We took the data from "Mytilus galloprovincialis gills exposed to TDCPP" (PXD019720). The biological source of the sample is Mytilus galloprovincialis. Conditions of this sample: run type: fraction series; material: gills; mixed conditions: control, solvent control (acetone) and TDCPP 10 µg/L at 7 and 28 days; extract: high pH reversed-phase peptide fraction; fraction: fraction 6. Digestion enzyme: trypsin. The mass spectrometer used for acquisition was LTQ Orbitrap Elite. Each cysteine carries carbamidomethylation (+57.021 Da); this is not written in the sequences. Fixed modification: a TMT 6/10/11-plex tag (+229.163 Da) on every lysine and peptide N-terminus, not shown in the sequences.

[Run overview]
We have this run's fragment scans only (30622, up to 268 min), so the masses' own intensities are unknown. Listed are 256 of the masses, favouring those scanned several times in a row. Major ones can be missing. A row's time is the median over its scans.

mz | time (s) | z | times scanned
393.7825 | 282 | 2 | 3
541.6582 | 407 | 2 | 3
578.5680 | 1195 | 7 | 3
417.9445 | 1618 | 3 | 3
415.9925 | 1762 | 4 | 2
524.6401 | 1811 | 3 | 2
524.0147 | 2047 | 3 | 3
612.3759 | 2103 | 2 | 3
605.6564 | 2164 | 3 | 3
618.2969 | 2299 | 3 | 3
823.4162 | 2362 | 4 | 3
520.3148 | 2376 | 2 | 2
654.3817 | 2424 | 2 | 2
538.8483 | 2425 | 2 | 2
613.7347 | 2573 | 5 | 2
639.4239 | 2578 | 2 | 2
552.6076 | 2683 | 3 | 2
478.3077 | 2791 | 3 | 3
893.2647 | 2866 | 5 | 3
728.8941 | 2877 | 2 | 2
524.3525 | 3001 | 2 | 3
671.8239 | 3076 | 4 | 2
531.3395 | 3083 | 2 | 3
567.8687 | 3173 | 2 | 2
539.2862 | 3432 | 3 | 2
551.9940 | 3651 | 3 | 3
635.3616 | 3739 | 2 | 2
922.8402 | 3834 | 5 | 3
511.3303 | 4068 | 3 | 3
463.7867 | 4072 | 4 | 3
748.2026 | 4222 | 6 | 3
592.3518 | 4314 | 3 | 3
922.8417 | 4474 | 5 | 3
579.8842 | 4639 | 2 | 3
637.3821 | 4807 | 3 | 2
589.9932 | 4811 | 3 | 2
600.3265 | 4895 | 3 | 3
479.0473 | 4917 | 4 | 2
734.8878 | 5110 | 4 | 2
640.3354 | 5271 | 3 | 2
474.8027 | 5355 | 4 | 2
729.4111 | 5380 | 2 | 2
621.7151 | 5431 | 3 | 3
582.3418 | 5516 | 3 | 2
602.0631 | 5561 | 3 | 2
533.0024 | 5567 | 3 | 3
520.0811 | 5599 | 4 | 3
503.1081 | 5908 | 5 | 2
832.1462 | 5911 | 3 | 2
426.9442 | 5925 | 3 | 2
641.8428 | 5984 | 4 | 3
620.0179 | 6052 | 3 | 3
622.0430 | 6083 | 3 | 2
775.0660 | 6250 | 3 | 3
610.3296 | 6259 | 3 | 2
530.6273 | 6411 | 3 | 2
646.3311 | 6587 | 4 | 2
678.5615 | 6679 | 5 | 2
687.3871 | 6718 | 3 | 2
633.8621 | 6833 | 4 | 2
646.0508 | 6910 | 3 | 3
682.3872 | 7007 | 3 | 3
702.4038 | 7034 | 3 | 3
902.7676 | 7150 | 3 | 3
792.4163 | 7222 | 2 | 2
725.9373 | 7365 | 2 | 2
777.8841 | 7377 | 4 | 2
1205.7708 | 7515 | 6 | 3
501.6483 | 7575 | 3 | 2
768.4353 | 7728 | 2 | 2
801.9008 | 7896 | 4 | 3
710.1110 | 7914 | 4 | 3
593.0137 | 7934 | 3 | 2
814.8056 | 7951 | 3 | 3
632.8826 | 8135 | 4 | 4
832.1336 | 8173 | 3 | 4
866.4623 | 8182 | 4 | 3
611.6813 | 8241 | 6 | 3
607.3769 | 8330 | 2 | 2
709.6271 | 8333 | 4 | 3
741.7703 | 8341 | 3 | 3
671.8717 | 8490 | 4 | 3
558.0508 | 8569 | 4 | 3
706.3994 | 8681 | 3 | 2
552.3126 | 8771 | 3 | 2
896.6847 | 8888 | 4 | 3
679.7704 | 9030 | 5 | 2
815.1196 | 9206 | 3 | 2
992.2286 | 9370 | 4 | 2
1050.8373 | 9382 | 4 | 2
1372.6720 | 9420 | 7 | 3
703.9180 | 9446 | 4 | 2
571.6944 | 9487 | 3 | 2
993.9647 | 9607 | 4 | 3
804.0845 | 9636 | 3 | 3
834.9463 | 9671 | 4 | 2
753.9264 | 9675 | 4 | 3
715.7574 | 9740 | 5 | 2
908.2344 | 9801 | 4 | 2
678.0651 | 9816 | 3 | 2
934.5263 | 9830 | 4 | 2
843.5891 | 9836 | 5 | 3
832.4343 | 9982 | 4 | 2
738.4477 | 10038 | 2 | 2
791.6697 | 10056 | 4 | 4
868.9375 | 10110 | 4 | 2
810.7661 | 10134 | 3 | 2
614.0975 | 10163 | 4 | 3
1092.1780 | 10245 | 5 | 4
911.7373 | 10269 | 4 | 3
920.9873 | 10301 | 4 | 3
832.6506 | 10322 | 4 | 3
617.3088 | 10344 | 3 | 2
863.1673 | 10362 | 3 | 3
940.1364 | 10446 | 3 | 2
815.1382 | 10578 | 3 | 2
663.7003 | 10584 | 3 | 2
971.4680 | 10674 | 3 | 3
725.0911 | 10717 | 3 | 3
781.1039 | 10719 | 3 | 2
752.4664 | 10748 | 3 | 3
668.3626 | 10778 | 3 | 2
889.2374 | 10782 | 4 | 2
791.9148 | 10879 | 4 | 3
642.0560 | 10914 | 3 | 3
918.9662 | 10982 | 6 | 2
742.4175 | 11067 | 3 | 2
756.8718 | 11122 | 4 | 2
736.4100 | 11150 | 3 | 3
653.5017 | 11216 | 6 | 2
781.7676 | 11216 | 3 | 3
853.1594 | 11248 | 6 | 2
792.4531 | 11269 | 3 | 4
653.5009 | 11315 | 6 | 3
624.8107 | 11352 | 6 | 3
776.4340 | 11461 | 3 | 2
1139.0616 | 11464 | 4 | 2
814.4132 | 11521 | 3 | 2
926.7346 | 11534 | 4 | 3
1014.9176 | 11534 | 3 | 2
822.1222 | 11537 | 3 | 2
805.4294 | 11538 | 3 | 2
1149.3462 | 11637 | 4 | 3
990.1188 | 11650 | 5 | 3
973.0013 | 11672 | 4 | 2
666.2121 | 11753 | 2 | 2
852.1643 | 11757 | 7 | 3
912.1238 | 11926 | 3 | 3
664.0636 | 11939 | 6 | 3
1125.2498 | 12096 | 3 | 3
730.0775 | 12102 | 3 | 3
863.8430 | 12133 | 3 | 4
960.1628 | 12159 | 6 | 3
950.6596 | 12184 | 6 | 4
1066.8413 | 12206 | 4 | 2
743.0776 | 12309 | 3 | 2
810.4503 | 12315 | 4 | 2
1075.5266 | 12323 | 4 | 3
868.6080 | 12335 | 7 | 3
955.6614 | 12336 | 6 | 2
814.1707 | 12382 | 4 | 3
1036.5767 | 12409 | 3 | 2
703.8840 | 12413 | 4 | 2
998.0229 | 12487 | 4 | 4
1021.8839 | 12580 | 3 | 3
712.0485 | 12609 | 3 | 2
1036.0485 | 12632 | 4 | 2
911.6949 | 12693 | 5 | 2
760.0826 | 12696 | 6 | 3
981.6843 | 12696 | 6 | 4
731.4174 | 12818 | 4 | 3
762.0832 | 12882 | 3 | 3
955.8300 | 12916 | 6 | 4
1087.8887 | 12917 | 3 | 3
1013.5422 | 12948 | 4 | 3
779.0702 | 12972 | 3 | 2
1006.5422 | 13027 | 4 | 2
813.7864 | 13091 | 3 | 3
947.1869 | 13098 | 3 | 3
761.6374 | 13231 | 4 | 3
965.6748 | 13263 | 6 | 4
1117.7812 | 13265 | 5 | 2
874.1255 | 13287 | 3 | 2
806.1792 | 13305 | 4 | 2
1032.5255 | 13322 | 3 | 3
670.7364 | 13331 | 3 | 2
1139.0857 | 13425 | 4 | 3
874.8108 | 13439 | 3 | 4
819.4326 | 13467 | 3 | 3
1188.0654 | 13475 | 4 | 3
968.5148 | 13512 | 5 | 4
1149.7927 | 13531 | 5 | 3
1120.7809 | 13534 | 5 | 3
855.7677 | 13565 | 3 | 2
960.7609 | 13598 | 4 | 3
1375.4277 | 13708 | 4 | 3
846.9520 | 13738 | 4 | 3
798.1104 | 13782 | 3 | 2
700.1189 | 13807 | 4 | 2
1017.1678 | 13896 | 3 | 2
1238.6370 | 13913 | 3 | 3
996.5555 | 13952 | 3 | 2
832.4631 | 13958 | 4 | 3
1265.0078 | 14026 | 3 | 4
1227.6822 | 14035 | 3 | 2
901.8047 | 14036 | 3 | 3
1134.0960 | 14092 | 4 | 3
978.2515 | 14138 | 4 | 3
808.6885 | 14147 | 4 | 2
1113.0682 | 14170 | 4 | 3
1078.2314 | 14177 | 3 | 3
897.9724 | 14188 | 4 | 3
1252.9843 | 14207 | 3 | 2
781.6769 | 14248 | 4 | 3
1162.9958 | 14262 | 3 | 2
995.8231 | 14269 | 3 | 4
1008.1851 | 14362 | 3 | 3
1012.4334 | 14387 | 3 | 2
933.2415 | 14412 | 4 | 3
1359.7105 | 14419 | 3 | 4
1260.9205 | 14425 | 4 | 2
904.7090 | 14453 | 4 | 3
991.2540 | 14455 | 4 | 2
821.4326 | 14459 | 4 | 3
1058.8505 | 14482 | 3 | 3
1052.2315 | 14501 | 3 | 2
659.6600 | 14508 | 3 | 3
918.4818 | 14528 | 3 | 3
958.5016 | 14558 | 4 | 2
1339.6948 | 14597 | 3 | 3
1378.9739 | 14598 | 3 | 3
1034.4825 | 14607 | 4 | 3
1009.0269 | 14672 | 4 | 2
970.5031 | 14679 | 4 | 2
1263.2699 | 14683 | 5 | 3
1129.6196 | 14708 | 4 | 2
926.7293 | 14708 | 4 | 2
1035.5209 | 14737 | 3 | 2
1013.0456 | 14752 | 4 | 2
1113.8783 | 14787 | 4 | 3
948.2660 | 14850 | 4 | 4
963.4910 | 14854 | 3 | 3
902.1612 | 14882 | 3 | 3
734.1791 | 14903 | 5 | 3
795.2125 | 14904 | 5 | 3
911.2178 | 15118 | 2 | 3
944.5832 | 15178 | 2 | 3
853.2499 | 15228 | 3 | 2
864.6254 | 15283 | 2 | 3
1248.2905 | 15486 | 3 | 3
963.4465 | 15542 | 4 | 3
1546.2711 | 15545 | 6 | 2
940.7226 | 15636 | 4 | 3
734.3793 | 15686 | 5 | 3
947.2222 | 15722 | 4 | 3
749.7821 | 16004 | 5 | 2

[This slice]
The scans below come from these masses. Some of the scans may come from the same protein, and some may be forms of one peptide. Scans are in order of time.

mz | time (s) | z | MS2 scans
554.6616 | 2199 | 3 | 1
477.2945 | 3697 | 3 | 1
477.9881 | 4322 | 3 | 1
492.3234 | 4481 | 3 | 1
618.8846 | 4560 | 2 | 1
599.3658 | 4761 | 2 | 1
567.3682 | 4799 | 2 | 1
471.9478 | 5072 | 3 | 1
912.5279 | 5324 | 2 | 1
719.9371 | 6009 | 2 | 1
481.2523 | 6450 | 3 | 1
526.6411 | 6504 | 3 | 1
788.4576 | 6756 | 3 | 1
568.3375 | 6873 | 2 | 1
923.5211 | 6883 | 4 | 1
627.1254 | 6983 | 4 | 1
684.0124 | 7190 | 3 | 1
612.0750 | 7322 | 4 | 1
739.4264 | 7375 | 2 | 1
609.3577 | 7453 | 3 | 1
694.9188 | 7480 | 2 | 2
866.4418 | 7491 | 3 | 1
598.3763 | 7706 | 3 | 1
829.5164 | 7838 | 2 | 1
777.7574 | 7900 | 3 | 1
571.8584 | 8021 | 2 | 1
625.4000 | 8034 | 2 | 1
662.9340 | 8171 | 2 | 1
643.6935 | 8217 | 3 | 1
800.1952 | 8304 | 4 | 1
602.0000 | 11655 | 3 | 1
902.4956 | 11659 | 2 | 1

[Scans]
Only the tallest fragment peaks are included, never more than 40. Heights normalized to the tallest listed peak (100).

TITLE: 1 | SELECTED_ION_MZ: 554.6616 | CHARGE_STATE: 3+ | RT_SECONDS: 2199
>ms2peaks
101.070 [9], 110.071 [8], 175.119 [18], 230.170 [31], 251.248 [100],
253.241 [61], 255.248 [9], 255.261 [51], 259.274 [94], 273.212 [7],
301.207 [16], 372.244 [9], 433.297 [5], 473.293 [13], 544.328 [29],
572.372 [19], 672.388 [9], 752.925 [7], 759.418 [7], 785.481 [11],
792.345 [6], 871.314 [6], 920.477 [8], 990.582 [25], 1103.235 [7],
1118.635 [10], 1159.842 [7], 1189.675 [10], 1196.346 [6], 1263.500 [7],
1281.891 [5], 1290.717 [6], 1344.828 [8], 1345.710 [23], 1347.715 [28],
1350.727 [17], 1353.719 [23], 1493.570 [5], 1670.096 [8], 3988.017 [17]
Fragment matches:
imm Q	101.070
y(1)	175.119
whole tag	230.170
a(1)	273.212
b(1)	301.207
b(2)	372.244
b(3)	473.293
b(4)	544.328
y(3)-NH3	572.372
b(5)	672.388
b(6)	759.418
y(5)-NH3	785.481
y(7)	990.582
y(8)	1118.635
y(9)	1189.675
y(10)	1290.717
Sequence: AATAQSTNVGKR
Probability: 99%
Close rivals: -
From: Myosin regulatory light chain 12 (MGAL_10B019163, A0A8B6GSF4)

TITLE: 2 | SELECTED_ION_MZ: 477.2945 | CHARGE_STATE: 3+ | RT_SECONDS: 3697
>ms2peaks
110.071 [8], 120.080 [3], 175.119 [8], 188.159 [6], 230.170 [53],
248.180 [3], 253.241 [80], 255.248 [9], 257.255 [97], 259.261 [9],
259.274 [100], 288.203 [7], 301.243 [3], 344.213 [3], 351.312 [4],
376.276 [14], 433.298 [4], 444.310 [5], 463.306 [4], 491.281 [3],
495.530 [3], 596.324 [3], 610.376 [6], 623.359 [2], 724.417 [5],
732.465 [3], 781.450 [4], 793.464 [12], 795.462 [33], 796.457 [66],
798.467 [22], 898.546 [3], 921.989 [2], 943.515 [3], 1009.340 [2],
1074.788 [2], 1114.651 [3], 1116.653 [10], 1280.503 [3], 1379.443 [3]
Fragment matches: none made
Sequence: unassigned

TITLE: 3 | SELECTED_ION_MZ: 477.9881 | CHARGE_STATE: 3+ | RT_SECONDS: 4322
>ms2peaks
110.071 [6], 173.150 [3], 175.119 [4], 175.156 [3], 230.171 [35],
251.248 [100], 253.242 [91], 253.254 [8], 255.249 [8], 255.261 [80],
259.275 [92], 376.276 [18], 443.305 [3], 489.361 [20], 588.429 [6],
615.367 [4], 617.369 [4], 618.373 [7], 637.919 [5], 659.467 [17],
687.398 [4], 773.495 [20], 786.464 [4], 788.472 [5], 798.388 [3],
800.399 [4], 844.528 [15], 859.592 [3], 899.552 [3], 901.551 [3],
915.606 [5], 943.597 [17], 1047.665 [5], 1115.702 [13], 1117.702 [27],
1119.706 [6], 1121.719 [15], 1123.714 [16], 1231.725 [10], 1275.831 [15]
Fragment matches:
whole tag	230.171
y(1)	376.276
y(2)	489.361
y(3)	588.429
y(4)	659.467
b(3)	773.495
b(4)	844.528
a(5)	915.606
b(5)	943.597
Sequence: KADAVLK
Probability: 98%
Close rivals: -
From: Dynein heavy chain, axonemal (MGAL_10B085544, A0A8B6FT09)

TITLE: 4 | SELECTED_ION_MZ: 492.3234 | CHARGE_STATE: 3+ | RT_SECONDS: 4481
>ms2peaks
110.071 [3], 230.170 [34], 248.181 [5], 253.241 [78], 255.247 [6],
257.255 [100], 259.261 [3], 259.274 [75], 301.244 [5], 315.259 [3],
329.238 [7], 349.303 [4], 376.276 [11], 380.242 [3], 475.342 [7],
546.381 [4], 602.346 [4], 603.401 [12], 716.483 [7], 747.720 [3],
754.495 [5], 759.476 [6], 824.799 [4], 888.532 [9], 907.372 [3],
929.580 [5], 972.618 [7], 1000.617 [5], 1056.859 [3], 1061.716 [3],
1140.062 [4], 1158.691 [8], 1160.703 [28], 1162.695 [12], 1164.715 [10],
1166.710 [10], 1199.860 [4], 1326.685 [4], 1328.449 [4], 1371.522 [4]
Fragment matches:
whole tag	230.170
y(1)	376.276
b(3)^2	380.242
y(2)	475.342
y(3)	546.381
y(4)	603.401
y(5)	716.483
b(3)	759.476
y(7)	888.532
b(5)	929.580
a(6)	972.618
b(6)	1000.617
Sequence: KGDLGAVK
Probability: 90%
Close rivals: -
From: RING-type E3 ubiquitin transferase (MGAL_10B063918, A0A8B6CCB1)

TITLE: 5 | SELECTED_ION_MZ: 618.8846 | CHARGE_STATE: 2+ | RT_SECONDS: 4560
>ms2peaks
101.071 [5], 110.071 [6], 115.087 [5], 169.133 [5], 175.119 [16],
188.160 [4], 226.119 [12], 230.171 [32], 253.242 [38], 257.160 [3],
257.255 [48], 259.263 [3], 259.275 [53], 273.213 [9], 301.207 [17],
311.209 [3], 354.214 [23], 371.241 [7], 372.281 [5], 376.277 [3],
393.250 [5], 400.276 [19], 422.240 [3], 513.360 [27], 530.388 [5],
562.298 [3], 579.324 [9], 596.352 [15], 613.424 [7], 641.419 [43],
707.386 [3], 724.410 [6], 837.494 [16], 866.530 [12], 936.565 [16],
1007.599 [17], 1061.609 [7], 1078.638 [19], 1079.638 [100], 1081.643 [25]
Fragment matches:
imm Q	101.071
y(1)	175.119
whole tag	230.171
y(2)-NH3	257.160
a(1)	273.213
b(1)	301.207
y(3)-NH3	354.214
y(3)	371.241
a(2)	372.281
b(2)	400.276
internal PQPV	422.240
b(3)	513.360
y(5)-NH3	579.324
y(5)	596.352
a(4)	613.424
b(4)	641.419
y(6)-NH3	707.386
y(6)	724.410
y(7)	837.494
b(6)	866.530
y(8)	936.565
Sequence: AVLQPQPVR
Probability: 99%
Close rivals: -
From: Ras-related C3 botulinum toxin substrate 1 (MGAL_10B085325, A0A8B6FSE7)

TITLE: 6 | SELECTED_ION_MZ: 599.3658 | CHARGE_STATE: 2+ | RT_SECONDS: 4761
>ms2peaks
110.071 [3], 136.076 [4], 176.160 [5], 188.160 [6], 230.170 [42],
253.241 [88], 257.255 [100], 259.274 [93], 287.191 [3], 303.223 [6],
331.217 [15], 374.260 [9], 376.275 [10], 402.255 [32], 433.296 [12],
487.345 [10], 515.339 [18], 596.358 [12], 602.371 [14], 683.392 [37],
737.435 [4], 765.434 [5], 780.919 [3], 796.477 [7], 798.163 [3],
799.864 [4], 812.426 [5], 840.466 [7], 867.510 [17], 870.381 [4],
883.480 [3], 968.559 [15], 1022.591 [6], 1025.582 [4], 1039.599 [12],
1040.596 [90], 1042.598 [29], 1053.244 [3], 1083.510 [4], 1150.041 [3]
Fragment matches:
imm Y	136.076
whole tag	230.170
a(1)	303.223
b(1)	331.217
a(2)	374.260
y(1)	376.275
b(2)	402.255
y(2)	433.296
a(3)	487.345
b(3)	515.339
y(3)	596.358
b(4)	602.371
y(4)	683.392
a(5)	737.435
b(5)	765.434
y(5)	796.477
y(6)	867.510
Sequence: TAISYGK
Probability: 99%
Close rivals: -
From: Fatty acid-binding protein 7, brain (MGAL_10B070918, A0A8B6CDJ8)

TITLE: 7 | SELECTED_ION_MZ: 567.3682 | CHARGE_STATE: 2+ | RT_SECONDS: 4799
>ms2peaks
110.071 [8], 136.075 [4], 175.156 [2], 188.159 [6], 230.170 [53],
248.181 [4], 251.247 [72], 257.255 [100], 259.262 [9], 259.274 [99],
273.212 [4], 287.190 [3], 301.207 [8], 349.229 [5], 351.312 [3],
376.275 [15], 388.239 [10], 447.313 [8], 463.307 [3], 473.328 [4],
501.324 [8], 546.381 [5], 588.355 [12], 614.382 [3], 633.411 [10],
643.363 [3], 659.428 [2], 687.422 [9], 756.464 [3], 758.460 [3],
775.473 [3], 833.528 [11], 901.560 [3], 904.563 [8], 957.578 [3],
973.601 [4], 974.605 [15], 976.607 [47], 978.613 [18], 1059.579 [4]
Fragment matches:
whole tag	230.170
a(1)	273.212
b(1)	301.207
y(1)	376.275
b(2)	388.239
y(2)	447.313
a(3)	473.328
b(3)	501.324
y(3)	546.381
b(4)	588.355
y(4)	633.411
a(5)	659.428
b(5)	687.422
b(6)	758.460
y(6)	833.528
Sequence: ASISVAK
Probability: 90%
Close rivals: -
From: Low-density lipoprotein receptor-related protein 1 (Alpha-2-macroglobulin receptor) (MGAL_10B063281, A0A8B6EE81)

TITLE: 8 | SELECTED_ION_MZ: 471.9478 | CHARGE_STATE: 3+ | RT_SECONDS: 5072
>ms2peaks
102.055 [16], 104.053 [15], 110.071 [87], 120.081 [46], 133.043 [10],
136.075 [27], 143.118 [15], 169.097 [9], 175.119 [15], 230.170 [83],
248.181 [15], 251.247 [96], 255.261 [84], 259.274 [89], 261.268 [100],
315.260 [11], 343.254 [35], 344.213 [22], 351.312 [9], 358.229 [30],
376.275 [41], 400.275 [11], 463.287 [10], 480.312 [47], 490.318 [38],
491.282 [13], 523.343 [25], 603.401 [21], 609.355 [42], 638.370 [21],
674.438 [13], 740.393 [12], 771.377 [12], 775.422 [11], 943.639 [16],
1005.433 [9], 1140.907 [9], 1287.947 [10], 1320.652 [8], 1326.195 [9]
Fragment matches:
imm E	102.055
imm M	104.053
imm H	110.071
whole tag	230.170
a(1)	315.260
b(1)	343.254
y(1)	376.275
b(2)	480.312
y(2)	490.318
y(3)	603.401
b(3)	609.355
y(4)	674.438
b(4)	740.393
Sequence: LHEMALNK
Probability: 99%
Close rivals: -
From: RING-type E3 ubiquitin transferase (MGAL_10B063918, A0A8B6CCB1)

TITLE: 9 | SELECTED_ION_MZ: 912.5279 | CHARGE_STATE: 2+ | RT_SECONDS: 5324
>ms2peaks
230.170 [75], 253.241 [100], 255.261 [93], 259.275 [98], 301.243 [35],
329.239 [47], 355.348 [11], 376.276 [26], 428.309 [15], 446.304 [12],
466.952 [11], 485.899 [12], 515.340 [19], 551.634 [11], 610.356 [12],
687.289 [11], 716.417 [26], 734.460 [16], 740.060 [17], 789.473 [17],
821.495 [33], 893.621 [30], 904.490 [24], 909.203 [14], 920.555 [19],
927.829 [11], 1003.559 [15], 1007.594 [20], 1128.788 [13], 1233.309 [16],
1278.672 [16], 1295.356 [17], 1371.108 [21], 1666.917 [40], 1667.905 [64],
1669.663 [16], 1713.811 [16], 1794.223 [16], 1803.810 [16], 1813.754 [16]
Fragment matches:
whole tag	230.170
a(1)	301.243
b(1)	329.239
y(1)	376.276
b(2)	428.309
b(3)	515.340
b(5)	716.417
y(5)	734.460
y(6)	821.495
b(7)	904.490
y(7)	920.555
b(8)	1003.559
y(8)	1007.594
b(11)	1278.672
Sequence: VVSSNTSVSSTVAK
Probability: 99%
Close rivals: -
From: Coatomer subunit delta (MGAL_10B042941, A0A8B6E248)

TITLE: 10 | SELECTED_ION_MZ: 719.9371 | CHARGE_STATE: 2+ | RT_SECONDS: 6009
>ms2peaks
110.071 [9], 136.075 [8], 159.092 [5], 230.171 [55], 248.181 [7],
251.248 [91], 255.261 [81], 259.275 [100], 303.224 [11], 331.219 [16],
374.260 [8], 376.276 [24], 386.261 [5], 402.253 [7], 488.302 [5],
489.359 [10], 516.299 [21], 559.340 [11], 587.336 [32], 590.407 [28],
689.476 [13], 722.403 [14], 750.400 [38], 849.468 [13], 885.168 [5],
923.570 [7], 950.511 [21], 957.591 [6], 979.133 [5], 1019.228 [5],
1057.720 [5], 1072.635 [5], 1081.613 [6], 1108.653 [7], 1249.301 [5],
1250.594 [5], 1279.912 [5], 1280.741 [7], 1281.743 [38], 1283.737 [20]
Fragment matches:
imm Y	136.075
whole tag	230.171
a(1)	303.224
b(1)	331.219
a(2)	374.260
y(1)	376.276
b(2)	402.253
a(3)	488.302
y(2)	489.359
b(3)	516.299
a(4)	559.340
b(4)	587.336
y(3)	590.407
y(4)	689.476
a(5)	722.403
b(5)	750.400
b(6)	849.468
y(6)	923.570
b(7)	950.511
y(8)	1108.653
Sequence: TANAYVTIK
Probability: 99%
Close rivals: -
From: Protocadherin Fat 4 (MGAL_10B063064, A0A8B6DLH2)

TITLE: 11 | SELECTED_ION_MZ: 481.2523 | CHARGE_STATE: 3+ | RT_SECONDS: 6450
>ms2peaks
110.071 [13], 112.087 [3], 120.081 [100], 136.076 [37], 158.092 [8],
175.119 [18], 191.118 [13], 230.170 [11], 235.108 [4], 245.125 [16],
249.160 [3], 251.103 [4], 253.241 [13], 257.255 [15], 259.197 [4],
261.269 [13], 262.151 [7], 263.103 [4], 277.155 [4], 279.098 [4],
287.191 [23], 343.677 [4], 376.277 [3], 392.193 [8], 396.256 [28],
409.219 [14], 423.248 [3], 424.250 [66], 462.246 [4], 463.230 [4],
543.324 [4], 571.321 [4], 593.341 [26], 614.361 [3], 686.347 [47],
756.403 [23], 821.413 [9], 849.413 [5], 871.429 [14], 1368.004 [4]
Fragment matches:
imm H	110.071
imm R-NH3	112.087
imm F	120.081
imm Y	136.076
y(1)-NH3	158.092
y(1)	175.119
whole tag	230.170
internal FS	235.108
y(2)-NH3	245.125
internal DY-CO	251.103
a(1)	259.197
y(2)	262.151
internal FD	263.103
b(3)-H2O^2	277.155
internal DY	279.098
b(1)	287.191
b(4)^2	343.677
y(3)-NH3	392.193
a(2)	396.256
y(3)	409.219
b(2)	424.250
y(4)-H2O	462.246
y(4)-NH3	463.230
a(3)	543.324
b(3)	571.321
y(5)	593.341
b(4)	686.347
y(6)	756.403
a(5)	821.413
b(5)	849.413
y(7)	871.429
Sequence: GHFDYIAFSR
Probability: 99%
Close rivals: -
From: Myosin regulatory light chain 12 (MGAL_10B019163, A0A8B6GSF4)

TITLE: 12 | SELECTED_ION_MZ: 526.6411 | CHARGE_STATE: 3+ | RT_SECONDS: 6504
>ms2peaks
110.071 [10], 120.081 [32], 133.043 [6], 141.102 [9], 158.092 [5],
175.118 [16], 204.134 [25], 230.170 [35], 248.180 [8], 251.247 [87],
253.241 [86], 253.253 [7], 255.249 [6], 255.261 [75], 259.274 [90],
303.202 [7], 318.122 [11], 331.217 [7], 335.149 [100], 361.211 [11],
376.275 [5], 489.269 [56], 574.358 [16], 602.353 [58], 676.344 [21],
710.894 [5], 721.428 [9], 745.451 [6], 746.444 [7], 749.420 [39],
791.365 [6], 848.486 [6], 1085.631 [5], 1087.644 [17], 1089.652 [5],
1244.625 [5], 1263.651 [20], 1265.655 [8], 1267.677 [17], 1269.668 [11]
Fragment matches:
imm C(cam)	133.043
y(1)-NH3	158.092
y(1)	175.118
whole tag	230.170
y(2)-NH3	318.122
b(1)	331.217
y(2)	335.149
y(5)	676.344
y(6)	791.365
Sequence: TVKDILDCR
Probability: 99%
Close rivals: -
From: Dynein heavy chain, axonemal (MGAL_10B085544, A0A8B6FT09)

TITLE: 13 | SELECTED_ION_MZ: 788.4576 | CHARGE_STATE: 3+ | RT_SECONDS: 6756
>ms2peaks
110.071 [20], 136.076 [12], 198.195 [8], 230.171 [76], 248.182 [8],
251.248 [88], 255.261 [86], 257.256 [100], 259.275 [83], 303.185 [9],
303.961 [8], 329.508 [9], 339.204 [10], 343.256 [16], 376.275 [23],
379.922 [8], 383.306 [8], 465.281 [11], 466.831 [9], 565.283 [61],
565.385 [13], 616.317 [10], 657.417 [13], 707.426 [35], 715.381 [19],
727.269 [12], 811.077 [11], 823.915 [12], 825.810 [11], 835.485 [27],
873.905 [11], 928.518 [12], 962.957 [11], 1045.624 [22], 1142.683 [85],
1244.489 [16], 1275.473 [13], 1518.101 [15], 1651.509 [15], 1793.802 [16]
Fragment matches:
imm Y	136.076
whole tag	230.171
internal PIGA	339.204
y(1)	376.275
b(3)	565.283
internal PTTK	657.417
y(4)	707.426
y(6)	835.485
y(8)	1045.624
y(9)	1142.683
Sequence: YGDPTTKPPIGAPAYK
Probability: 90%
Close rivals: -
From: Uncharacterized protein (MGAL_10B010714, A0A8B6CA98)

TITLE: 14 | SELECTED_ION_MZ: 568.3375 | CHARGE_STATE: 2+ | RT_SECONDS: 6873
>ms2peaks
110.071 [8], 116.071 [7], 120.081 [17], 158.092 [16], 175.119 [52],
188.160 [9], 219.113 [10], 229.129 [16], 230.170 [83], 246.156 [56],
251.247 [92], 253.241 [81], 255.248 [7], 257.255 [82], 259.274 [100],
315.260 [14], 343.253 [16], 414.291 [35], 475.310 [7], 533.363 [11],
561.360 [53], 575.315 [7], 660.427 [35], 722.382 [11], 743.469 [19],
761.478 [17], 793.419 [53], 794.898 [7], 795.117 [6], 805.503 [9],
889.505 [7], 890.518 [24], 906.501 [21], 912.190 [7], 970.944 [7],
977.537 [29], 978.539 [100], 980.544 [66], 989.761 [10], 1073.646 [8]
Fragment matches:
imm F	120.081
y(1)-NH3	158.092
y(1)	175.119
y(2)-NH3	229.129
whole tag	230.170
y(2)	246.156
a(1)	315.260
b(1)	343.253
b(2)	414.291
a(3)	533.363
b(3)	561.360
y(5)	575.315
b(4)	660.427
y(6)	722.382
b(5)-H2O	743.469
b(5)	761.478
y(7)	793.419
b(6)	890.518
Sequence: LAFVTEAR
Probability: 99%
Close rivals: -
From: Dynein heavy chain, axonemal (MGAL_10B085544, A0A8B6FT09)

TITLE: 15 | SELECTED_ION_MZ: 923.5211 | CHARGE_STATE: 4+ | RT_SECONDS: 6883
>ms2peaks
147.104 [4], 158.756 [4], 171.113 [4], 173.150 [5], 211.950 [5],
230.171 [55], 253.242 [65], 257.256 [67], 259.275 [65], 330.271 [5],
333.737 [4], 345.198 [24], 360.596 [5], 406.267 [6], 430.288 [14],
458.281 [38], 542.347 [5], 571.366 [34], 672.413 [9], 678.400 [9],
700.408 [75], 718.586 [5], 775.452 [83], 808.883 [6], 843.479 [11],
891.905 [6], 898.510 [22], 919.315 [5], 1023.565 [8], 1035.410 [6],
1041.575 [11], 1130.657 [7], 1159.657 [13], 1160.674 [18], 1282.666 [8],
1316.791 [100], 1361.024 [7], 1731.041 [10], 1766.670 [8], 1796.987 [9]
Fragment matches:
whole tag	230.171
b(1)	345.198
a(2)	430.288
b(2)	458.281
internal KPS	542.347
b(3)	571.366
a(4)	672.413
y(5)	678.400
b(4)	700.408
y(6)	775.452
internal PSAETK	843.479
b(6)	898.510
b(10)	1282.666
y(9)	1316.791
Sequence: DIIEPTPSAETKPSYTSVPSKPSGTGK
Probability: 90%
Close rivals: -
From: Coatomer subunit delta (MGAL_10B042941, A0A8B6E248)

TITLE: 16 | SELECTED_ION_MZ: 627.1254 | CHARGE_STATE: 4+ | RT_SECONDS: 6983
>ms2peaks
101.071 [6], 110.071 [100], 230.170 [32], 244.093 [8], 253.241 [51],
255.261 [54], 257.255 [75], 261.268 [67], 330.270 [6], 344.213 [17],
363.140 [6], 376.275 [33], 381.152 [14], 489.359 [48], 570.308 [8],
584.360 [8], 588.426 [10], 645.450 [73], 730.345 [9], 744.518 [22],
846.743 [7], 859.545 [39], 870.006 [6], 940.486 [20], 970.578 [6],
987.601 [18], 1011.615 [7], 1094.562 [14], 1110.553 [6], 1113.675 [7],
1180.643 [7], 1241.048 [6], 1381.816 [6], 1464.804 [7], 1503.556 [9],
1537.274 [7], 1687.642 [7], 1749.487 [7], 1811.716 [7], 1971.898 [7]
Fragment matches:
imm Q	101.071
imm H	110.071
whole tag	230.170
internal QD	244.093
b(1)	344.213
y(1)	376.275
internal HQD	381.152
y(2)	489.359
b(3)	570.308
internal PEK	584.360
y(3)	588.426
y(4)	645.450
y(5)	744.518
y(6)	859.545
y(7)-NH3	970.578
y(7)	987.601
b(8)	1381.816
Sequence: NPEKPFPLHQDVGVLK
Probability: 99%
Close rivals: -
From: Coatomer subunit delta (MGAL_10B042941, A0A8B6E248)

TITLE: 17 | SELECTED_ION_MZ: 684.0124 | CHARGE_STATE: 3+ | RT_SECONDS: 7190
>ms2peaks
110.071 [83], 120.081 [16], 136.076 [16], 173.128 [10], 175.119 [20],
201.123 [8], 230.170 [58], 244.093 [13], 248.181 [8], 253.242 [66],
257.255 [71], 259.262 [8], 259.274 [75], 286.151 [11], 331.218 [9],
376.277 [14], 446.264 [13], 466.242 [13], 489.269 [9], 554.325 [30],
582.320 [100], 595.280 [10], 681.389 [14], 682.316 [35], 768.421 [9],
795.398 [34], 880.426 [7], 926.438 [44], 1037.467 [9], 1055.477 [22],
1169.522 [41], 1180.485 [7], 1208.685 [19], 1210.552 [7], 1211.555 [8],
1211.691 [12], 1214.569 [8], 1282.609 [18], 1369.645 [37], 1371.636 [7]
Fragment matches:
imm H	110.071
imm Y	136.076
internal SL-CO	173.128
y(1)	175.119
internal SL	201.123
whole tag	230.170
internal NE	244.093
y(2)-NH3	286.151
b(1)	331.218
y(3)	466.242
b(7)-H2O^2	489.269
a(3)	554.325
b(3)	582.320
y(4)	595.280
b(4)	681.389
y(5)	682.316
b(5)	768.421
y(6)	795.398
y(7)	926.438
y(8)-H2O	1037.467
y(8)	1055.477
y(9)	1169.522
y(10)	1282.609
y(11)	1369.645
Sequence: TNHVSLNEMLSEYQR
Probability: 99%
Close rivals: -
From: Dynein heavy chain, axonemal (MGAL_10B085544, A0A8B6FT09)

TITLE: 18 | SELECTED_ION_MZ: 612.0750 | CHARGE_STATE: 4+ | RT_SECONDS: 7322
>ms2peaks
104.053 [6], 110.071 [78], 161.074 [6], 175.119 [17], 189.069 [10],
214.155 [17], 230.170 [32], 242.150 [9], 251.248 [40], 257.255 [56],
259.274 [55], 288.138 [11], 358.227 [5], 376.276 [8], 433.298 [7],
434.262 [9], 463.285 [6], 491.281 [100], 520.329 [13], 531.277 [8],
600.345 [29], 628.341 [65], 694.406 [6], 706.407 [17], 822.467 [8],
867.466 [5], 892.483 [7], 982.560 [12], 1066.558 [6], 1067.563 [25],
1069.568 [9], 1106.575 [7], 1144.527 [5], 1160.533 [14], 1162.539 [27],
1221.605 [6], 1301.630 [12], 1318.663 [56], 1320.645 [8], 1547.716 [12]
Fragment matches:
imm M	104.053
imm H	110.071
internal GM-CO	161.074
y(1)	175.119
internal GM	189.069
whole tag	230.170
internal GMV	288.138
b(2)	434.262
a(3)	463.285
b(3)	491.281
a(4)	600.345
b(4)	628.341
y(5)	892.483
y(7)	1106.575
y(8)	1221.605
y(9)-NH3	1301.630
y(9)	1318.663
Sequence: GFGHIGMVVPDVDKACER
Probability: 90%
Close rivals: -
From: Aldoketomutase (MGAL_10B070700, A0A8B6DVH0)

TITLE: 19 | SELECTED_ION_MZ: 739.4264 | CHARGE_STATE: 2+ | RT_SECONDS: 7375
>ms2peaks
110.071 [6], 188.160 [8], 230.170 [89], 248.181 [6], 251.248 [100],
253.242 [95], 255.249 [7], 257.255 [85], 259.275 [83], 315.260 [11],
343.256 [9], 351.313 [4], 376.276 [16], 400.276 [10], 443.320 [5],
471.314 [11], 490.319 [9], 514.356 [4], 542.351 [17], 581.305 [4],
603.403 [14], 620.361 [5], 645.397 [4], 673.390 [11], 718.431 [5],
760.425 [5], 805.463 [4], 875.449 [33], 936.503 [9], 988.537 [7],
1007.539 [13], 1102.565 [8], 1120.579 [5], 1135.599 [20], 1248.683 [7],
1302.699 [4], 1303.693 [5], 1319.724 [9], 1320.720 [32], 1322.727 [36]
Fragment matches:
whole tag	230.170
a(1)	315.260
b(1)	343.256
y(1)	376.276
b(2)	400.276
a(3)	443.320
b(3)	471.314
y(2)	490.319
a(4)	514.356
b(4)	542.351
y(3)	603.403
a(5)	645.397
b(5)	673.390
y(4)	718.431
b(6)	760.425
y(5)	805.463
b(7)	875.449
y(6)	936.503
b(8)	988.537
y(7)	1007.539
y(9)	1135.599
Sequence: LGAAMSDLNK
Probability: 99%
Close rivals: -
From: Dynein heavy chain, axonemal (MGAL_10B085544, A0A8B6FT09)

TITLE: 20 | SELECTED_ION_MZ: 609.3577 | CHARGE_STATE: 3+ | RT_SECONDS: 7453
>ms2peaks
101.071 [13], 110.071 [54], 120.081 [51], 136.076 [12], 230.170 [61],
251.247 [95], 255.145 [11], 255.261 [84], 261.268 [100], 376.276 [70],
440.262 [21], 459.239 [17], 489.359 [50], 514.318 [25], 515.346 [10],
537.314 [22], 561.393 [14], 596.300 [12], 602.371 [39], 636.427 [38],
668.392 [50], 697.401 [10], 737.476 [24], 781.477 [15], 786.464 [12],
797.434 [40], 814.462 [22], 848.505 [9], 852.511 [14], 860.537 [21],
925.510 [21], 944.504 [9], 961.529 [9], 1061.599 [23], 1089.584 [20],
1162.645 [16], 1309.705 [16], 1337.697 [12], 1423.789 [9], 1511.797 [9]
Fragment matches:
imm Q	101.071
imm F	120.081
whole tag	230.170
y(1)	376.276
y(2)	489.359
y(3)	636.427
b(4)-NH3	668.392
y(4)	737.476
a(5)	786.464
b(5)-NH3	797.434
b(5)	814.462
y(5)-NH3	848.505
b(6)-NH3	944.504
b(6)	961.529
a(7)	1061.599
b(7)	1089.584
y(9)-H2O	1309.705
b(9)	1337.697
Sequence: IRGEEFQTFIK
Probability: 99%
Close rivals: -
From: Dynein heavy chain, axonemal (MGAL_10B085544, A0A8B6FT09)

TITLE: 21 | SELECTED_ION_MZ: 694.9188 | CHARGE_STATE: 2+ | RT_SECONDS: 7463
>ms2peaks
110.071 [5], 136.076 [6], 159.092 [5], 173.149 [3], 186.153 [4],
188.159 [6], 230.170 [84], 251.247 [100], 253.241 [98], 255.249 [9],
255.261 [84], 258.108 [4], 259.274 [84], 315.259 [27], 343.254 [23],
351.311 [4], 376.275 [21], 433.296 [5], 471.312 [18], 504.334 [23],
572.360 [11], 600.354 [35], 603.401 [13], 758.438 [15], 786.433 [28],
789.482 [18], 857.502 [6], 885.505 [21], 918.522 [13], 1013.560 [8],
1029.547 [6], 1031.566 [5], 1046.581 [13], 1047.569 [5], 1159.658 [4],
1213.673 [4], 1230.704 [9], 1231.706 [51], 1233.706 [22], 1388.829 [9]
Fragment matches:
imm W	159.092
whole tag	230.170
a(1)	315.259
b(1)	343.254
y(1)	376.275
b(2)	471.312
y(2)	504.334
a(3)	572.360
b(3)	600.354
y(3)	603.401
a(4)	758.438
b(4)	786.433
y(4)	789.482
a(5)	857.502
b(5)	885.505
y(5)	918.522
b(6)	1013.560
y(6)-NH3	1029.547
y(6)	1046.581
p	1388.829
Sequence: IQEWVQK
Probability: 99%
Close rivals: -
From: Dynein heavy chain, axonemal (MGAL_10B085544, A0A8B6FT09)

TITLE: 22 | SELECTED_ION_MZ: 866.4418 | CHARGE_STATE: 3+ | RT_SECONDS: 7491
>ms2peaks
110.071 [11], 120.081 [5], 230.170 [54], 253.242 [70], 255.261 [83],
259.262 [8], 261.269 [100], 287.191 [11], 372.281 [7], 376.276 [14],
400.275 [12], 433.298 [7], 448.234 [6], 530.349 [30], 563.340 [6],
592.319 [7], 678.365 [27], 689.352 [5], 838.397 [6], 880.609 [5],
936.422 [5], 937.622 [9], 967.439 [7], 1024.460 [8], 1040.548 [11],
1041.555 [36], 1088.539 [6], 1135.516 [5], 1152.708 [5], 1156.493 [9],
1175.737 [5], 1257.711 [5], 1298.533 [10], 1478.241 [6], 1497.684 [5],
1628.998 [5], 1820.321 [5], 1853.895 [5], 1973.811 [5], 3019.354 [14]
Fragment matches:
imm F	120.081
whole tag	230.170
b(1)	287.191
a(2)	372.281
y(1)	376.276
b(2)	400.275
b(3)	563.340
b(4)	678.365
b(5)	838.397
y(3)	880.609
y(4)	937.622
b(6)	967.439
b(7)	1024.460
y(6)	1152.708
b(10)	1298.533
Sequence: GLYDCEGCGGFNTGFKK
Probability: 99%
Close rivals: -
From: Phospholipase A2 (MGAL_10B092306A, A0A8B6BLZ3)

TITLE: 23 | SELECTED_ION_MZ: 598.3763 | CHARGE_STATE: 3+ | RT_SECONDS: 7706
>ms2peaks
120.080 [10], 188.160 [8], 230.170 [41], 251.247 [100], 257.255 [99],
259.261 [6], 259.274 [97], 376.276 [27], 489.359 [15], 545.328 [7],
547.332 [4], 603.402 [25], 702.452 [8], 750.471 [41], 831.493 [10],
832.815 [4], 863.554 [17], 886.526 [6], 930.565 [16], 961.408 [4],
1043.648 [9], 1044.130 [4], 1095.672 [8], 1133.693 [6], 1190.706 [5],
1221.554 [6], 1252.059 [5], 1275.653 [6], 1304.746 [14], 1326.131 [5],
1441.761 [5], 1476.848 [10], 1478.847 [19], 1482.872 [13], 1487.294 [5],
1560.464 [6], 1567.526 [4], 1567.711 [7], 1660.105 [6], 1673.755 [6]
Fragment matches:
imm F	120.080
whole tag	230.170
y(1)	376.276
y(2)	489.359
y(3)	603.402
b(2)	702.452
y(4)	750.471
b(3)	831.493
y(5)	863.554
b(4)	930.565
b(5)	1043.648
b(6)	1190.706
b(7)	1304.746
Sequence: KDEVLFNIK
Probability: 99%
Close rivals: -
From: Uncharacterized protein (MGAL_10B011262, A0A8B6BQZ3)

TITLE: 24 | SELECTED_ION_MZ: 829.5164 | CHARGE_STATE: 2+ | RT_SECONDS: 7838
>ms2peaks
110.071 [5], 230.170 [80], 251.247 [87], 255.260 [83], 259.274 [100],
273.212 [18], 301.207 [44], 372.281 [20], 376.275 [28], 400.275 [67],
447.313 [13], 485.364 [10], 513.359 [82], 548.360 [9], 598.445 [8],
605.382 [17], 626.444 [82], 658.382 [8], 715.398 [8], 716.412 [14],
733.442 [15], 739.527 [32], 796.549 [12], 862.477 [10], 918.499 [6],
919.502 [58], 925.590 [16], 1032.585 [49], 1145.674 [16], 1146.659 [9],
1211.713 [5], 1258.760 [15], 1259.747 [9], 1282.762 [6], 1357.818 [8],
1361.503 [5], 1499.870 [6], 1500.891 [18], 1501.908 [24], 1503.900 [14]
Fragment matches:
whole tag	230.170
a(1)	273.212
b(1)	301.207
a(2)	372.281
y(1)	376.275
b(2)	400.275
y(2)	447.313
a(3)	485.364
b(3)	513.359
y(3)	548.360
a(4)	598.445
y(4)	605.382
b(4)	626.444
y(5)-NH3	716.412
y(5)	733.442
b(5)	739.527
b(6)	796.549
y(6)	862.477
y(7)	919.502
b(7)	925.590
y(8)	1032.585
y(9)	1145.674
b(10)	1211.713
y(10)	1258.760
b(11)	1282.762
y(11)	1357.818
Sequence: AVLLIGEQGTAK
Probability: 99%
Close rivals: -
From: Dynein heavy chain, axonemal (MGAL_10B085544, A0A8B6FT09)

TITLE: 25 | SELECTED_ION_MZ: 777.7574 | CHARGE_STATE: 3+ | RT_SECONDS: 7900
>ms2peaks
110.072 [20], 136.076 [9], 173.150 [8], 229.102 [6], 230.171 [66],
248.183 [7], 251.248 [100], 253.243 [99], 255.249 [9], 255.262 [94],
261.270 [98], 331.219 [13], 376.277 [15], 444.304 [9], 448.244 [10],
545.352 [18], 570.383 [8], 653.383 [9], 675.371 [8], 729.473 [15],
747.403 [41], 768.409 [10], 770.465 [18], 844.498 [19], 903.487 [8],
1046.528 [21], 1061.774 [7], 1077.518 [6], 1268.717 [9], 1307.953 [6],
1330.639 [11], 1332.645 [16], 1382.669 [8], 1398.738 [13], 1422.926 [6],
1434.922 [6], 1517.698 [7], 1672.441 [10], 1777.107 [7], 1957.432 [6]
Fragment matches:
whole tag	230.171
b(1)	331.219
y(1)	376.277
b(2)	444.304
b(3)	545.352
b(5)	729.473
y(4)	747.403
b(6)	844.498
y(7)	1046.528
b(10)-NH3	1268.717
Sequence: TLTLAN[+0.9840]GDRIPMAPNCK
Probability: 80%
Close rivals: anything else (confidence 20%)
From: Dynein heavy chain, axonemal (MGAL_10B085544, A0A8B6FT09), if the peptide is right

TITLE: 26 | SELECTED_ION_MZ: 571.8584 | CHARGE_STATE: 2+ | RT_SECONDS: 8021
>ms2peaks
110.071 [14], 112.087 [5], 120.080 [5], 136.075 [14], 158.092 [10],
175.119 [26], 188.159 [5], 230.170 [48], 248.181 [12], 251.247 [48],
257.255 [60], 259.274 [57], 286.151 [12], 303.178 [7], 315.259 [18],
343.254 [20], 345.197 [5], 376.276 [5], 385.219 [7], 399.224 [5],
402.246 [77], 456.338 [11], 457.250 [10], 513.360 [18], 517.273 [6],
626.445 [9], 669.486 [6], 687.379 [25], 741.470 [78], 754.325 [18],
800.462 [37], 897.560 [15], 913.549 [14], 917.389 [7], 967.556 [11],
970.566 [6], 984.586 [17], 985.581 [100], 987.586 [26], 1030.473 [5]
Fragment matches:
imm R-NH3	112.087
y(1)-NH3	158.092
y(1)	175.119
whole tag	230.170
y(3)-NH3	286.151
y(3)	303.178
a(1)	315.259
b(1)	343.254
y(4)-NH3	385.219
internal LGID	399.224
y(4)	402.246
b(2)	456.338
b(3)	513.360
y(5)	517.273
b(4)	626.445
y(7)	687.379
b(5)	741.470
y(8)	800.462
b(7)	897.560
Sequence: LLGIDVGAR
Probability: 99%
Close rivals: -
From: RING-type E3 ubiquitin transferase (MGAL_10B063918, A0A8B6CCB1)

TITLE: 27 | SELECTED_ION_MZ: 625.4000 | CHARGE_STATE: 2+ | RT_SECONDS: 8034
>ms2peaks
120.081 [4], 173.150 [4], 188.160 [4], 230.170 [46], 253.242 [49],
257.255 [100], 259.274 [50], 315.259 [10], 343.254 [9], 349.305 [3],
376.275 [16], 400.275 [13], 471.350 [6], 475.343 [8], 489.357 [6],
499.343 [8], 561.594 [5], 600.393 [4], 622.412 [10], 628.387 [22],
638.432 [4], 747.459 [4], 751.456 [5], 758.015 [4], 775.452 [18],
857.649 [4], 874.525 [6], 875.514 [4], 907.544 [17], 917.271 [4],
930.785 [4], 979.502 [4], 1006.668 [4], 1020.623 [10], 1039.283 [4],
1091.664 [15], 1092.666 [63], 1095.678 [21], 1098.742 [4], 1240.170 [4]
Fragment matches:
imm F	120.081
whole tag	230.170
a(1)	315.259
b(1)	343.254
y(1)	376.275
b(2)	400.275
a(3)	471.350
y(2)	475.343
b(3)	499.343
a(4)	600.393
y(3)	622.412
b(4)	628.387
a(5)	747.459
y(4)	751.456
b(5)	775.452
b(6)	874.525
y(6)	907.544
Sequence: LGVEFVK
Probability: 99%
Close rivals: -
From: Aldoketomutase (MGAL_10B070700, A0A8B6DVH0)

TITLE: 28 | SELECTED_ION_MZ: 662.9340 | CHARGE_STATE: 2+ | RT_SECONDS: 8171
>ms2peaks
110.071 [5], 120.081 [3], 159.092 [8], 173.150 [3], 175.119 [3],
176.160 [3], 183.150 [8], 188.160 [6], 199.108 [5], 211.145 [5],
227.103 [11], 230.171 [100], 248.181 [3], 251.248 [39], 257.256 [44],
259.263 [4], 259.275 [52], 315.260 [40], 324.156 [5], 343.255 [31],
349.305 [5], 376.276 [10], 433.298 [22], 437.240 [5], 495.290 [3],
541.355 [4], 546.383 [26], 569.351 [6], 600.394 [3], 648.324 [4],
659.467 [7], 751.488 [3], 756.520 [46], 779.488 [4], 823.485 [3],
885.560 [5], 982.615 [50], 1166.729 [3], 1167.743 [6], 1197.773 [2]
Fragment matches:
internal PI-CO	183.150
internal PE-CO	199.108
internal PI	211.145
internal PE	227.103
whole tag	230.171
a(1)	315.260
internal PEP	324.156
b(1)	343.255
y(1)	376.276
y(2)	433.298
internal PEPI	437.240
a(3)	541.355
y(3)	546.383
b(3)	569.351
y(4)	659.467
a(5)	751.488
y(5)	756.520
b(5)	779.488
y(6)	885.560
y(7)	982.615
Sequence: IPEPILGK
Probability: 99%
Close rivals: -
From: mitogen-activated protein kinase kinase (MGAL_10B007939, A0A8B6CWY2)

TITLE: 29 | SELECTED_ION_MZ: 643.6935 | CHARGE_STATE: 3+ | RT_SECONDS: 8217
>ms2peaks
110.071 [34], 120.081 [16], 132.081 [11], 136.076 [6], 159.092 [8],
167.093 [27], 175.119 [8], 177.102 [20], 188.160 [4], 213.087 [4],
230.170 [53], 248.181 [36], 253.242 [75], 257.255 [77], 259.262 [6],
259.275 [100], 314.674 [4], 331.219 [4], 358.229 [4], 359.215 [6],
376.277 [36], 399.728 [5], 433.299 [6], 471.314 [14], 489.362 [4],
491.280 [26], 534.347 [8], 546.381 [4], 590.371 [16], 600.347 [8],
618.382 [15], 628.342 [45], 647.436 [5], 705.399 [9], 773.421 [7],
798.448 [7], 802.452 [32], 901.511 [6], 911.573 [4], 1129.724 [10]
Relative to scan 18, this peptide measures about 516.21 Da lighter. The peaks in common include that scan's b(3) and b(4). Moved by the same mass: scan 18's y(5) to 376.277 (y(1) here), y(7) to 590.371 (y(3) here), y(8) to 705.399 (y(4) here), y(9) to 802.452 (y(5) here).
Fragment matches:
imm H	110.071
imm F	120.081
whole tag	230.170
b(4)^2	314.674
y(1)	376.277
b(6)^2	399.728
b(3)	491.280
y(3)	590.371
a(4)	600.347
b(4)	628.342
y(4)	705.399
b(6)	798.448
y(5)	802.452
Sequence: GFGHIGMVVPDVDK
Probability: 99%
Close rivals: -
From: Aldoketomutase (MGAL_10B070700, A0A8B6DVH0)

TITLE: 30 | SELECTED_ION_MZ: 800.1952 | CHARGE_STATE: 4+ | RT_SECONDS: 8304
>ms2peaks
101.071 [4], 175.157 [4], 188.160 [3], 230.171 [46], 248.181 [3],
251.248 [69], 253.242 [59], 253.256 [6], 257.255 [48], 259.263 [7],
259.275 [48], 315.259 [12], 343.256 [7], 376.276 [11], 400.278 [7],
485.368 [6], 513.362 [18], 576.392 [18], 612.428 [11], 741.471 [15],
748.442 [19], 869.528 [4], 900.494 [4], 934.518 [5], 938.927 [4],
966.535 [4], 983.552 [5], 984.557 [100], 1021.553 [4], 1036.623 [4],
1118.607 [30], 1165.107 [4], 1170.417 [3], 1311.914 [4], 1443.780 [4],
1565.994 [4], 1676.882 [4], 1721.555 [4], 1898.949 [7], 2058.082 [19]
Fragment matches:
imm Q	101.071
whole tag	230.171
a(1)	315.259
b(1)	343.256
y(1)	376.276
b(2)	400.278
a(3)	485.368
b(3)	513.362
y(3)	576.392
b(4)	612.428
b(5)	741.471
y(5)	748.442
b(6)	869.528
y(6)	934.518
b(7)	984.557
y(7)	1021.553
y(8)	1118.607
Sequence: IGLVEQDPERPCVKPSWGDSLK
Probability: 99%
Close rivals: -
From: Dynein heavy chain, axonemal (MGAL_10B085544, A0A8B6FT09)

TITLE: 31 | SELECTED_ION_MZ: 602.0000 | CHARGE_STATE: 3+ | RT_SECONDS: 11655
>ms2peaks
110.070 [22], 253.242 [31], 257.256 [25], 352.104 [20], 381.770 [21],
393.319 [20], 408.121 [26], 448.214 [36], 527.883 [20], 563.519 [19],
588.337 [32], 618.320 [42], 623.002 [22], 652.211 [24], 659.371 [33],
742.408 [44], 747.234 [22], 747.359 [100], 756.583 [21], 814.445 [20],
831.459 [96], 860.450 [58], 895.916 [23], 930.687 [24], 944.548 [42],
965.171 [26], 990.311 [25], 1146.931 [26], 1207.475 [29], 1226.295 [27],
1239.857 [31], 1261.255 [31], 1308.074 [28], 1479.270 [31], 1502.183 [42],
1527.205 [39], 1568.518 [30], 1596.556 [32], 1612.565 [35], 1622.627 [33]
Fragment matches:
y(4)	448.214
b(3)	588.337
y(6)	618.320
b(4)	659.371
b(5)-H2O	742.408
y(7)	747.359
b(6)-NH3	814.445
b(6)	831.459
y(8)	860.450
b(7)	944.548
Sequence: MINATALIEGLSGER
Probability: 99%
Close rivals: -
From: Dynein heavy chain, axonemal (MGAL_10B085544, A0A8B6FT09)

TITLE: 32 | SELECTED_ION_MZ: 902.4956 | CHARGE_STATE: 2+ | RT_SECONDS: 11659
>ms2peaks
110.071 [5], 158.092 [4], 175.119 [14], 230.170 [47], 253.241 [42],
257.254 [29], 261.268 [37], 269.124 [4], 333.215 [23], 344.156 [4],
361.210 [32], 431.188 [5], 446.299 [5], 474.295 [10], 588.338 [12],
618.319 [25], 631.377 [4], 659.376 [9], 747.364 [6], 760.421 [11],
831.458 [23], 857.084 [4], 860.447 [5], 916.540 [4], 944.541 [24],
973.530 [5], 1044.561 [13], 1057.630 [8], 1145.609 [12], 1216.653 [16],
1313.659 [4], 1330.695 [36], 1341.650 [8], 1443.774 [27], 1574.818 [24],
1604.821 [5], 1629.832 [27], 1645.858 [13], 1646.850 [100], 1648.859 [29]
The same neutral mass as scan 31, at another charge and at about the same time. The peaks in common include scan 31's b(3), b(4), b(6), b(7), y(6), y(7) and y(8).
Fragment matches:
y(1)-NH3	158.092
y(1)	175.119
whole tag	230.170
a(1)	333.215
y(3)-NH3	344.156
b(1)	361.210
y(4)-NH3	431.188
a(2)	446.299
b(2)	474.295
b(3)	588.338
y(6)	618.319
a(4)	631.377
b(4)	659.376
y(7)	747.364
b(5)	760.421
b(6)	831.458
y(8)	860.447
b(7)	944.541
y(9)	973.530
y(10)	1044.561
b(8)	1057.630
y(11)	1145.609
y(12)	1216.653
y(13)-NH3	1313.659
y(13)	1330.695
y(14)	1443.774
Sequence: MINATALIEGLSGER
Probability: 99%
Close rivals: -
From: Dynein heavy chain, axonemal (MGAL_10B085544, A0A8B6FT09)

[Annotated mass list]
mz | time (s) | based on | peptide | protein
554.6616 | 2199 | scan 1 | AATAQSTNVGKR | Myosin regulatory light chain 12 (A0A8B6GSF4)
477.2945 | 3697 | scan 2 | no label | -
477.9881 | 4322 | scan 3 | KADAVLK | Dynein heavy chain, axonemal (A0A8B6FT09)
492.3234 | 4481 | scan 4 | KGDLGAVK | RING-type E3 ubiquitin transferase (A0A8B6CCB1)
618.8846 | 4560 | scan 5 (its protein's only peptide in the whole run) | AVLQPQPVR | Ras-related C3 botulinum toxin substrate 1 (A0A8B6FSE7) (rests on one peptide)
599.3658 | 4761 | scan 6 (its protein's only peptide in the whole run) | TAISYGK | Fatty acid-binding protein 7, brain (A0A8B6CDJ8) (rests on one peptide)
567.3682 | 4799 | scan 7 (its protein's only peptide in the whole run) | ASISVAK | Low-density lipoprotein receptor-related protein 1 (Alpha-2-macroglobulin receptor) (A0A8B6EE81) (rests on one peptide)
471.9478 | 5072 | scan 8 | LHEMALNK | RING-type E3 ubiquitin transferase (A0A8B6CCB1)
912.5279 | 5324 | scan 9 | VVSSNTSVSSTVAK | Coatomer subunit delta (A0A8B6E248)
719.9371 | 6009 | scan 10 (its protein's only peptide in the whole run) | TANAYVTIK | Protocadherin Fat 4 (A0A8B6DLH2) (rests on one peptide)
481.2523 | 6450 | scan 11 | GHFDYIAFSR | Myosin regulatory light chain 12 (A0A8B6GSF4)
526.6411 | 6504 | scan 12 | TVKDILDCR | Dynein heavy chain, axonemal (A0A8B6FT09)
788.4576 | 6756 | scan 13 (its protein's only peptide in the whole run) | YGDPTTKPPIGAPAYK | Uncharacterized protein (A0A8B6CA98) (rests on one peptide)
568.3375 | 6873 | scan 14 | LAFVTEAR | Dynein heavy chain, axonemal (A0A8B6FT09)
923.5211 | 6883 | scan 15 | DIIEPTPSAETKPSYTSVPSKPSGTGK | Coatomer subunit delta (A0A8B6E248)
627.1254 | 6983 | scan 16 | NPEKPFPLHQDVGVLK | Coatomer subunit delta (A0A8B6E248)
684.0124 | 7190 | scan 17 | TNHVSLNEMLSEYQR | Dynein heavy chain, axonemal (A0A8B6FT09)
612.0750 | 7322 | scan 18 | GFGHIGMVVPDVDKACER | Aldoketomutase (A0A8B6DVH0)
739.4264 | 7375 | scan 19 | LGAAMSDLNK | Dynein heavy chain, axonemal (A0A8B6FT09)
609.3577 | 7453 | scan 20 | IRGEEFQTFIK | Dynein heavy chain, axonemal (A0A8B6FT09)
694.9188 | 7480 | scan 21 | IQEWVQK | Dynein heavy chain, axonemal (A0A8B6FT09)
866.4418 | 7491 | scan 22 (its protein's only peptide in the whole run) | GLYDCEGCGGFNTGFKK | Phospholipase A2 (A0A8B6BLZ3) (rests on one peptide)
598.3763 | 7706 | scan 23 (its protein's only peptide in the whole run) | KDEVLFNIK | Uncharacterized protein (A0A8B6BQZ3) (rests on one peptide)
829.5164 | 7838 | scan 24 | AVLLIGEQGTAK | Dynein heavy chain, axonemal (A0A8B6FT09)
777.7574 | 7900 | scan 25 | TLTLAN[+0.9840]GDRIPMAPNCK (uncertain) | Dynein heavy chain, axonemal (A0A8B6FT09), if the peptide is right
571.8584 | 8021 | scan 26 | LLGIDVGAR | RING-type E3 ubiquitin transferase (A0A8B6CCB1)
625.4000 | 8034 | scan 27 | LGVEFVK | Aldoketomutase (A0A8B6DVH0)
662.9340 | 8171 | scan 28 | IPEPILGK | mitogen-activated protein kinase kinase (A0A8B6CWY2)
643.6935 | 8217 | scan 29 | GFGHIGMVVPDVDK | Aldoketomutase (A0A8B6DVH0)
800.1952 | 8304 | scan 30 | IGLVEQDPERPCVKPSWGDSLK | Dynein heavy chain, axonemal (A0A8B6FT09)
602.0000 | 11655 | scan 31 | MINATALIEGLSGER | Dynein heavy chain, axonemal (A0A8B6FT09)
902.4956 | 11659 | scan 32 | MINATALIEGLSGER | Dynein heavy chain, axonemal (A0A8B6FT09)

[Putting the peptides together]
- Scans 1 and 11: 2 peptides of Myosin regulatory light chain 12 (MGAL_10B019163, A0A8B6GSF4). These scans cover residues 12-23 and 171-180 of its 190 residues.
- Scans 3, 12, 14, 17, 19, 20, 21, 24, 30, 31 and 32: 10 peptides of Dynein heavy chain, axonemal (MGAL_10B085544, A0A8B6FT09). These scans cover residues 806-820, 878-886, 1211-1218, 1621-1627, 2595-2606, 3246-3252, 3343-3364, 3446-3455, 3495-3509 and 3919-3929 of its 4635 residues. Scan 25 may belong here too.
- Scans 4, 8 and 26: 3 peptides of RING-type E3 ubiquitin transferase (MGAL_10B063918, A0A8B6CCB1). These scans cover residues 601-609, 769-776 and 1083-1090 of its 1340 residues.
- Scans 9, 15 and 16: 3 peptides of Coatomer subunit delta (MGAL_10B042941, A0A8B6E248). These scans cover residues 211-237, 270-283 and 368-383 of its 531 residues.
- Scans 18, 27 and 29: 3 peptides of Aldoketomutase (MGAL_10B070700, A0A8B6DVH0). These scans cover residues 104-121 and 125-131 of its 162 residues.